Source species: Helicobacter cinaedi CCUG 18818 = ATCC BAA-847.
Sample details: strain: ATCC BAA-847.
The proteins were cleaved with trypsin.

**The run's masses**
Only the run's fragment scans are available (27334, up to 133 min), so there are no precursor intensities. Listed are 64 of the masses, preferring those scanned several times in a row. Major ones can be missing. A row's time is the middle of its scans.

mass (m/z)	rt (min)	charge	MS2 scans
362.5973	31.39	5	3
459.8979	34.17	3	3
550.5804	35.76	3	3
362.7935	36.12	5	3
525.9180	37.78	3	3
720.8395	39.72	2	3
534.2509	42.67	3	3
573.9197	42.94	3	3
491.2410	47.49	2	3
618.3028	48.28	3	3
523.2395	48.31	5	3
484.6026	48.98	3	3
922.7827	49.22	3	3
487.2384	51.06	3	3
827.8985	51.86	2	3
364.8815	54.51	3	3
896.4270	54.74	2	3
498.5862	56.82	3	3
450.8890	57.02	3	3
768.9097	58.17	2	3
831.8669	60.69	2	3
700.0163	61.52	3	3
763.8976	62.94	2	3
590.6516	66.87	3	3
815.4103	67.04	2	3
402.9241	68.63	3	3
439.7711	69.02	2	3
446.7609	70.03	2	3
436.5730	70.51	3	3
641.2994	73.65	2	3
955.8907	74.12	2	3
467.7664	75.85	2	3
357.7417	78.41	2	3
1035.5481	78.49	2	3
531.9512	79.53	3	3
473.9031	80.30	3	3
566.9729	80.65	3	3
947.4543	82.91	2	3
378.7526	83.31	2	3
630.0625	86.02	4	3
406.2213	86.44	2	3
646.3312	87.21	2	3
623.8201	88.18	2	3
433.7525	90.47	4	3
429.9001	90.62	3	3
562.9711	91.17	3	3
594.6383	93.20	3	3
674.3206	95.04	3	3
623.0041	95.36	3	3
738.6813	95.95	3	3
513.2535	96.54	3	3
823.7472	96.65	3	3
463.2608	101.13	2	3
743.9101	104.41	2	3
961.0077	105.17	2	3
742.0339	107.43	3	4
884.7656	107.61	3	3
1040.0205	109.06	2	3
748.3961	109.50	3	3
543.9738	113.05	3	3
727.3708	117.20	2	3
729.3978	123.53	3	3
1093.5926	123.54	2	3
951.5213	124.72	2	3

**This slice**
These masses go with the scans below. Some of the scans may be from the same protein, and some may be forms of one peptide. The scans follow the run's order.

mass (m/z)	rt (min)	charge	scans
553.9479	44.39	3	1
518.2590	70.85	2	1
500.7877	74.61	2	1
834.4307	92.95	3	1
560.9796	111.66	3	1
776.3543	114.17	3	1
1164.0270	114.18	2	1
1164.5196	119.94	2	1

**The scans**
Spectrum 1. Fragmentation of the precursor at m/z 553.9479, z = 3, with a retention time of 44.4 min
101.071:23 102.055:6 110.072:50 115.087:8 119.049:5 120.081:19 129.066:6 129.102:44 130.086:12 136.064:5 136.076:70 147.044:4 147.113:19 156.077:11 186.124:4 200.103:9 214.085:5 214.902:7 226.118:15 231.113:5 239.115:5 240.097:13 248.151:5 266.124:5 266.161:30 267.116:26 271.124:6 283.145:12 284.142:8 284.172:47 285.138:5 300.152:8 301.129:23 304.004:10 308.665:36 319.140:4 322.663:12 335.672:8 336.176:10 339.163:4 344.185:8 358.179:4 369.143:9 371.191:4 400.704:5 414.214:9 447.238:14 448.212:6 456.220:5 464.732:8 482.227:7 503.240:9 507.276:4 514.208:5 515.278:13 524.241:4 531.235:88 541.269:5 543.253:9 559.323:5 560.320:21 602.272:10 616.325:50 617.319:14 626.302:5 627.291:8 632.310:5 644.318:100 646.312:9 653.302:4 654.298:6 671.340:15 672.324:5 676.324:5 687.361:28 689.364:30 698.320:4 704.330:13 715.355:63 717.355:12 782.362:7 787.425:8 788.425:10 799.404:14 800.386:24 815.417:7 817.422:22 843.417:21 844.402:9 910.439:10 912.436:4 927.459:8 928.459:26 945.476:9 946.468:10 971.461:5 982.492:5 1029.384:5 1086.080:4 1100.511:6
Possible identities:
#1 MRENLAQQELYHK [secure]
Fragment assignments: 147.113: y1 | 284.172: y2 | 447.238: y3 | 560.320: y4 | 689.364: y5 | 817.422: y6 | 945.476: y7 | 531.235: b4 | 266.124: b4^2 | 644.318: b5 | 322.663: b5^2 | 715.355: b6 | 358.179: b6^2 | 843.417: b7 | 971.461: b8 | 1100.511: b9 | 129.102: y1-H2O | 130.086: y1-NH3 | 266.161: y2-H2O | 336.176: y5-H2O^2 | 799.404: y6-H2O | 800.386: y6-NH3 | 400.704: y6-NH3^2 | 927.459: y7-H2O | 928.459: y7-NH3 | 464.732: y7-NH3^2 | 271.124: b2-NH3 | 136.064: b2-NH3^2 | 514.208: b4-NH3 | 626.302: b5-H2O | 627.291: b5-NH3 | 698.320: b6-NH3 | 503.240: a4 | 616.325: a5 | 687.361: a6 | 815.417: a7 | 200.103: int AQ | 301.129: int YH | 371.191: int QEL | 414.214: int LYH | 543.253: int ELYH | 101.071: immonium Q | 102.055: immonium E | 110.072: immonium H | 136.076: immonium Y

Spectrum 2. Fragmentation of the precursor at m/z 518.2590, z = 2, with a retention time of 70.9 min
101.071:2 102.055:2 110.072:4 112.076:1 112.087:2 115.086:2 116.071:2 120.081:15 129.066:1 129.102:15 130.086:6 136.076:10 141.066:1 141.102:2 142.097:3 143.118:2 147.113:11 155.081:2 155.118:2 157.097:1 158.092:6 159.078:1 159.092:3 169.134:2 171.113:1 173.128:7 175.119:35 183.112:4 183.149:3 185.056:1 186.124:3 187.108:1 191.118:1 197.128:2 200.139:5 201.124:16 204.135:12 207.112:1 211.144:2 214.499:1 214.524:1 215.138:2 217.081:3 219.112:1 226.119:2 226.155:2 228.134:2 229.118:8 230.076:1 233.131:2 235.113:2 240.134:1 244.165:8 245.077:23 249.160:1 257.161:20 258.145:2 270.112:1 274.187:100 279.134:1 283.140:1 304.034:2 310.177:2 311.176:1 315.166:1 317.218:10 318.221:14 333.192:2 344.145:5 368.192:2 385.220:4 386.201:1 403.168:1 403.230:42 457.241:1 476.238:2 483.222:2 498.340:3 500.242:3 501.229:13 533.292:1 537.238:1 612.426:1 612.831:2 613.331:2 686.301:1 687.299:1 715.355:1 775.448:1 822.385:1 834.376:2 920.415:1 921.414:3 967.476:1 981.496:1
Possible identities: no peptide assigned

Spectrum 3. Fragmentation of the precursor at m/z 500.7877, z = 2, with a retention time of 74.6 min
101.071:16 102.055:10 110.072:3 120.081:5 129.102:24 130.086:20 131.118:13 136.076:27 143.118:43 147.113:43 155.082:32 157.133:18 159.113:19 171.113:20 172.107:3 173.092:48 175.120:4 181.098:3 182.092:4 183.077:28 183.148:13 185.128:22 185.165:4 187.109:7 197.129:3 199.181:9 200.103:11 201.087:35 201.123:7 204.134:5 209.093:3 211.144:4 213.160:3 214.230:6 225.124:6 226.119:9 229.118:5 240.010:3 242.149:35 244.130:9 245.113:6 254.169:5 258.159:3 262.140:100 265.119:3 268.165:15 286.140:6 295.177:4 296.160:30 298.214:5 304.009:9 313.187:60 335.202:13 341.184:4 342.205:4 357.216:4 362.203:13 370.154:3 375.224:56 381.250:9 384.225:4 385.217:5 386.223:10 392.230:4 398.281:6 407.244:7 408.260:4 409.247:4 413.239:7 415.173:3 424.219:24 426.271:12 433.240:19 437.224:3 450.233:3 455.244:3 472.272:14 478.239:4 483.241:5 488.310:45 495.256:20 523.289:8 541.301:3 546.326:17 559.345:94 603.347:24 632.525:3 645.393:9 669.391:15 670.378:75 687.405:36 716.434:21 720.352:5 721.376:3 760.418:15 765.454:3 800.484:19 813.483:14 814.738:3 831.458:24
Possible identities:
#1 EALQALIDK [secure]
Fragment assignments: 147.113: y1 | 262.140: y2 | 375.224: y3 | 488.310: y4 | 559.345: y5 | 687.405: y6 | 800.484: y7 | 201.087: b2 | 129.102: y1-H2O | 130.086: y1-NH3 | 244.130: y2-H2O | 245.113: y2-NH3 | 357.216: y3-H2O | 669.391: y6-H2O | 670.378: y6-NH3 | 335.202: y6-H2O^2 | 392.230: y7-NH3^2 | 183.077: b2-H2O | 296.160: b3-H2O | 424.219: b4-H2O | 495.256: b5-H2O | 102.055: a1 | 173.092: a2 | 157.133: int AL-CO | 172.107: int QA-CO | 185.128: int AL | 200.103: int QA | 201.123: int ID-CO | 229.118: int ID | 298.214: int ALI | 313.187: int ALQ | 342.205: int LID | 384.225: int ALQA | 413.239: int ALID | 426.271: int LQAL | 101.071: immonium Q
Likely also present: GLADVIAGTGK (2+, m/z 501.29): 171.113: b2 | 204.134: y2 | 242.149: b3 | 362.203: y4 | 433.240: y5 | 546.326: y6 | 645.393: y7 | 760.418: y8 | 831.458: y9

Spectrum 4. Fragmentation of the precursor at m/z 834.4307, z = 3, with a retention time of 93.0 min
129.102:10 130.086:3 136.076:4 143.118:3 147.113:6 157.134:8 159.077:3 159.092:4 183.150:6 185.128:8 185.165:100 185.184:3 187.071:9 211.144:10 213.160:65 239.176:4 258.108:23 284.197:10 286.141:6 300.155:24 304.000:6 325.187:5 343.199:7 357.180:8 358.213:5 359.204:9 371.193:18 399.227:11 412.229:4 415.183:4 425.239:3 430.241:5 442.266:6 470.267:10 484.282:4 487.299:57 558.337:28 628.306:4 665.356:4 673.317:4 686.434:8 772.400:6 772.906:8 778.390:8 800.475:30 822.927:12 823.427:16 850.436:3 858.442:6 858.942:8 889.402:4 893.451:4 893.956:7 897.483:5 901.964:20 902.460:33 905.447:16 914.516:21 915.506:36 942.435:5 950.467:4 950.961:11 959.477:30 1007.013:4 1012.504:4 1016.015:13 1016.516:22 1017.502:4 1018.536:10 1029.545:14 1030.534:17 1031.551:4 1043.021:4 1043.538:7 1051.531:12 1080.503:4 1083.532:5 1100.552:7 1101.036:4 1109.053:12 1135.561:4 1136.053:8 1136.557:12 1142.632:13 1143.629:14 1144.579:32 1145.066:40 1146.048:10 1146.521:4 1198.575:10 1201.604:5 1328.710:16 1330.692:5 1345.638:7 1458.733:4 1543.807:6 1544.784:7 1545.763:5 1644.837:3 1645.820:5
Possible identities:
#1 VLADALDSATSQWLDNNKAPSRK isolated at M+1 [probable]
Fragment assignments: 147.113: y1 | 487.299: y4 | 558.337: y5 | 686.434: y6 | 800.475: y7 | 914.516: y8 | 1029.545: y9 | 1142.632: y10 | 1328.710: y11 | 1543.807: y13 | 772.400: y13^2 | 1644.837: y14 | 822.927: y14^2 | 858.442: y15^2 | 901.964: y16^2 | 959.477: y17^2 | 1016.015: y18^2 | 1051.531: y19^2 | 1109.053: y20^2 | 1144.579: y21^2 | 213.160: b2 | 284.197: b3 | 399.227: b4 | 470.267: b5 | 129.102: y1-H2O | 130.086: y1-NH3 | 897.483: y8-NH3 | 1012.504: y9-NH3 | 893.451: y16-NH3^2 | 950.467: y17-H2O^2 | 950.961: y17-NH3^2 | 1007.013: y18-H2O^2 | 1043.021: y19-NH3^2 | 1100.552: y20-NH3^2 | 1135.561: y21-H2O^2 | 1136.053: y21-NH3^2 | 185.165: a2 | 442.266: a5 | 157.134: int LA-CO | 159.077: int SA | 185.128: int LA | 187.071: int AD | 258.108: int ADA | 300.155: int LAD | 371.193: int LADA | 412.229: int APSR | 415.183: int DALD | 159.092: immonium W | 772.906: y13^2 13C | 823.427: y14^2 13C | 858.942: y15^2 13C | 893.956: y16-NH3^2 13C | 902.460: y16^2 13C | 1016.516: y18^2 13C | 1136.557: y21-NH3^2 13C | 1143.629: y10 13C

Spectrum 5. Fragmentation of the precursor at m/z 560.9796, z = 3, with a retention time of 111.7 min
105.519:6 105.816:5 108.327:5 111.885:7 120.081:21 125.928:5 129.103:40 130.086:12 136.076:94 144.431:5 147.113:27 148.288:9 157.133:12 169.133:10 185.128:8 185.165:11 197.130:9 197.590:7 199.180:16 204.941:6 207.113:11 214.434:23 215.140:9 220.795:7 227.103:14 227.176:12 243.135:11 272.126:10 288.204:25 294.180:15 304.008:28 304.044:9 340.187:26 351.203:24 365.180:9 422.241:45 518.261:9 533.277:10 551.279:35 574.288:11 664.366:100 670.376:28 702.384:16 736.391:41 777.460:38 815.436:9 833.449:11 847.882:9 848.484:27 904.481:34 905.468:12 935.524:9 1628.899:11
Possible identities:
#1 TTKPELYAIIEAGFK [secure]
Fragment assignments: 147.113: y1 | 294.180: y2 | 351.203: y3 | 422.241: y4 | 551.279: y5 | 664.366: y6 | 777.460: y7 | 848.484: y8 | 670.376: b6 | 833.449: b7 | 904.481: b8 | 129.103: y1-H2O | 130.086: y1-NH3 | 533.277: y5-H2O | 815.436: b7-H2O | 157.133: int AI-CO | 185.128: int AI | 199.180: int II-CO | 215.140: int EL-CO | 227.103: int PE | 227.176: int II | 243.135: int EL | 340.187: int PEL | 574.288: int PELYA | 120.081: immonium F | 136.076: immonium Y

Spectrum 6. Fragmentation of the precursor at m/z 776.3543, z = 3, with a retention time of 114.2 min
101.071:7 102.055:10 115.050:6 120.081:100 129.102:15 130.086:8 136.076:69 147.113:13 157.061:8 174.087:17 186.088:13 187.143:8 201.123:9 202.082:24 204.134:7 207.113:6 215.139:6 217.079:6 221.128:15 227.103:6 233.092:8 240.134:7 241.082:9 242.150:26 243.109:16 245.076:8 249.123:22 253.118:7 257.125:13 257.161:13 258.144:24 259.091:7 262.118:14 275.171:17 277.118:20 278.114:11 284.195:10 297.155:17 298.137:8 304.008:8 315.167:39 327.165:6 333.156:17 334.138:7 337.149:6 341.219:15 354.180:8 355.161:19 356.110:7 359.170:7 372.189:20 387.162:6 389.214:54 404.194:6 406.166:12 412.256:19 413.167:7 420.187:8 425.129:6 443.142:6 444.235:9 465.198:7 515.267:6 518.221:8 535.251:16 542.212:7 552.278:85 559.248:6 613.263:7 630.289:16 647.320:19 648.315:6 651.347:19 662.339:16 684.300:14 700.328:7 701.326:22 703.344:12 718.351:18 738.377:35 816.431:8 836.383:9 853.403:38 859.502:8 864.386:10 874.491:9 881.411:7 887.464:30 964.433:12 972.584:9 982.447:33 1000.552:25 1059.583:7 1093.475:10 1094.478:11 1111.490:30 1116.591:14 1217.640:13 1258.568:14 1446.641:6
Possible identities:
#1 NSLFNAAYSTFEEDSVYNQK [secure]
Fragment assignments: 147.113: y1 | 275.171: y2 | 389.214: y3 | 552.278: y4 | 651.347: y5 | 738.377: y6 | 853.403: y7 | 982.447: y8 | 1111.490: y9 | 1258.568: y10 | 1446.641: y12 | 202.082: b2 | 315.167: b3 | 647.320: b6 | 718.351: b7 | 881.411: b8 | 129.102: y1-H2O | 130.086: y1-NH3 | 257.161: y2-H2O | 258.144: y2-NH3 | 372.189: y3-NH3 | 535.251: y4-NH3 | 836.383: y7-NH3 | 964.433: y8-H2O | 1093.475: y9-H2O | 297.155: b3-H2O | 298.137: b3-NH3 | 559.248: b5-NH3 | 630.289: b6-NH3 | 701.326: b7-NH3 | 864.386: b8-NH3 | 174.087: a2 | 186.088: int NA | 201.123: int SL | 221.128: int TF-CO | 241.082: int EE-H2O | 243.109: int NQ | 245.076: int ED | 249.123: int TF | 257.125: int NAA | 259.091: int EE | 262.118: int FN | 277.118: int FE | 278.114: int YN | 333.156: int FNA | 404.194: int FNAA | 420.187: int NAAY | 465.198: int STFE | 101.071: immonium Q | 102.055: immonium E | 120.081: immonium F | 136.076: immonium Y | 1094.478: y9-H2O 13C

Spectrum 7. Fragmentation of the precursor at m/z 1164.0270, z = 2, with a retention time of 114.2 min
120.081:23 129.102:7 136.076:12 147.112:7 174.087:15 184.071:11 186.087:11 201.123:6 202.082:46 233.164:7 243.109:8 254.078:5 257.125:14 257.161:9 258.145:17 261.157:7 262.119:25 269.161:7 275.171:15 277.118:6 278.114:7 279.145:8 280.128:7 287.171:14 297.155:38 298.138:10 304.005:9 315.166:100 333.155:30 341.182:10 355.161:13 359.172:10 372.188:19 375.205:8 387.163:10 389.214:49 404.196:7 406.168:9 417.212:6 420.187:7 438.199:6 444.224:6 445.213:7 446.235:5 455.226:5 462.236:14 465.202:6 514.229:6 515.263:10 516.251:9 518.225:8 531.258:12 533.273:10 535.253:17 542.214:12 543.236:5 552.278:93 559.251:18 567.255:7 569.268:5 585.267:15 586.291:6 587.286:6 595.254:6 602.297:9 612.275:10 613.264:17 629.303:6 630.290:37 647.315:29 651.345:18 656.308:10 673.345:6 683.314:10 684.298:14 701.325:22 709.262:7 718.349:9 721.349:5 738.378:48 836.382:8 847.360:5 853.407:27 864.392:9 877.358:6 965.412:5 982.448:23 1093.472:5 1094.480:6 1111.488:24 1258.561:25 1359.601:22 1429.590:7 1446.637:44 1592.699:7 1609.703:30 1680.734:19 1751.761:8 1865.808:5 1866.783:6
Same neutral mass as scan 6, at another charge and at about the same time. Recurring here: scan 6's y4, y5, y6, y7, y8, y9, y10 and y12.
Possible identities:
#1 NSLFNAAYSTFEEDSVYNQK [secure]
Fragment assignments: 147.112: y1 | 275.171: y2 | 389.214: y3 | 552.278: y4 | 651.345: y5 | 738.378: y6 | 853.407: y7 | 982.448: y8 | 1111.488: y9 | 1258.561: y10 | 1359.601: y11 | 1446.637: y12 | 1609.703: y13 | 1680.734: y14 | 1751.761: y15 | 1865.808: y16 | 202.082: b2 | 315.166: b3 | 462.236: b4 | 647.315: b6 | 718.349: b7 | 129.102: y1-H2O | 257.161: y2-H2O | 258.145: y2-NH3 | 372.188: y3-NH3 | 535.253: y4-NH3 | 721.349: y6-NH3 | 836.382: y7-NH3 | 965.412: y8-NH3 | 1093.472: y9-H2O | 184.071: b2-H2O | 297.155: b3-H2O | 298.138: b3-NH3 | 444.224: b4-H2O | 559.251: b5-NH3 | 629.303: b6-H2O | 630.290: b6-NH3 | 701.325: b7-NH3 | 864.392: b8-NH3 | 174.087: a2 | 287.171: a3 | 186.087: int NA | 201.123: int SL | 233.164: int LF-CO | 243.109: int NQ | 257.125: int NAA | 261.157: int LF | 262.119: int FN | 277.118: int FE | 278.114: int YN | 333.155: int FNA | 375.205: int LFN | 404.196: int FNAA | 420.187: int NAAY | 120.081: immonium F | 136.076: immonium Y | 1094.480: y9-H2O 13C

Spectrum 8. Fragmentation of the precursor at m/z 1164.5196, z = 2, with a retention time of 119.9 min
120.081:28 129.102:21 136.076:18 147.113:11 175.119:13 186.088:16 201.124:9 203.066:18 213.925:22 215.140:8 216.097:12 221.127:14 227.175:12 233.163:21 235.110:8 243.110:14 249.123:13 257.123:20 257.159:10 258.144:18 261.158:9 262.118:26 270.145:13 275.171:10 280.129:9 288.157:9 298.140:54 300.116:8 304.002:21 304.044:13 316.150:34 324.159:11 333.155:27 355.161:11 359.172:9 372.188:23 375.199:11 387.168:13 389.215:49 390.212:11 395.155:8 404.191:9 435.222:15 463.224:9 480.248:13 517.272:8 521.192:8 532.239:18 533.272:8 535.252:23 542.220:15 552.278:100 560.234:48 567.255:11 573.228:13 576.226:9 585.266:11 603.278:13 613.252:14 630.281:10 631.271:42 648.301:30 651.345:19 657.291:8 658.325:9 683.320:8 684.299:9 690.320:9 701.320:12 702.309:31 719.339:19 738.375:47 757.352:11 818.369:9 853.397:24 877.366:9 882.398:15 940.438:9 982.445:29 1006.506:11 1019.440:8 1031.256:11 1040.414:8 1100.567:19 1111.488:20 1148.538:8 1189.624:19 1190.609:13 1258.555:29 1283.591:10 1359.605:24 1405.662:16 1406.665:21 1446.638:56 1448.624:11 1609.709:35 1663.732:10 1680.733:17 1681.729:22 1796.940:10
Compared with scan 6, the neutral mass is about 0.98 Da heavier. Recurring here: scan 6's y4, y5, y6, y7, y8, y9, y10 and y12. Shifted by that mass: scan 6's b2 to 203.066, b3 to 316.150, b6 to 648.301, b7 to 719.339, b8 to 882.398.
Possible identities:
#1 N(+0.98)SLFNAAYSTFEEDSVYNQK [secure]
Fragment assignments: 147.113: y1 | 275.171: y2 | 389.215: y3 | 552.278: y4 | 651.345: y5 | 738.375: y6 | 853.397: y7 | 982.445: y8 | 1111.488: y9 | 1258.555: y10 | 1359.605: y11 | 1446.638: y12 | 1609.709: y13 | 1680.733: y14 | 203.066: b2 | 316.150: b3 | 463.224: b4 | 648.301: b6 | 719.339: b7 | 882.398: b8 | 129.102: y1-H2O | 257.159: y2-H2O | 258.144: y2-NH3 | 372.188: y3-NH3 | 535.252: y4-NH3 | 298.140: b3-H2O | 560.234: b5-NH3 | 630.281: b6-H2O | 631.271: b6-NH3 | 701.320: b7-H2O | 702.309: b7-NH3 | 288.157: a3 | 435.222: a4 | 186.088: int NA | 201.124: int SL | 221.127: int TF-CO | 233.163: int LF-CO | 235.110: int AY | 243.110: int NQ | 249.123: int TF | 257.123: int NAA | 261.158: int LF | 262.118: int FN | 333.155: int FNA | 375.199: int LFN | 404.191: int FNAA | 120.081: immonium F | 136.076: immonium Y | 1681.729: y14 13C

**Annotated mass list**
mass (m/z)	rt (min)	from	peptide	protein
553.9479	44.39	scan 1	MRENLAQQELYHK	Uncharacterized protein (A0AAI8MPG7)
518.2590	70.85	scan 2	unknown	-
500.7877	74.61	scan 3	EALQALIDK	argG
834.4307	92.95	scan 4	VLADALDSATSQWLDNNKAPSRK isolated at M+1	Isocitrate dehydrogenase [NADP] (A0AAI8MQD2)
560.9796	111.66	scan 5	TTKPELYAIIEAGFK	Uncharacterized protein (A0AAI8MPG7)
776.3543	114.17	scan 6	NSLFNAAYSTFEEDSVYNQK	argG
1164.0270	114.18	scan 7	NSLFNAAYSTFEEDSVYNQK	argG
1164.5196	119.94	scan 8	N(+0.98)SLFNAAYSTFEEDSVYNQK	argG

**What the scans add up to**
- Scans 1 and 5: 2 peptides of Uncharacterized protein (HCBAA847_2063, A0AAI8MPG7). These scans cover residues 24-51 of its 68 residues.
- Scans 3, 6, 7 and 8: 2 peptides of Argininosuccinate synthase (argG, A0AAI8MPP7). These scans cover residues 326-334 and 361-380 of its 401 residues.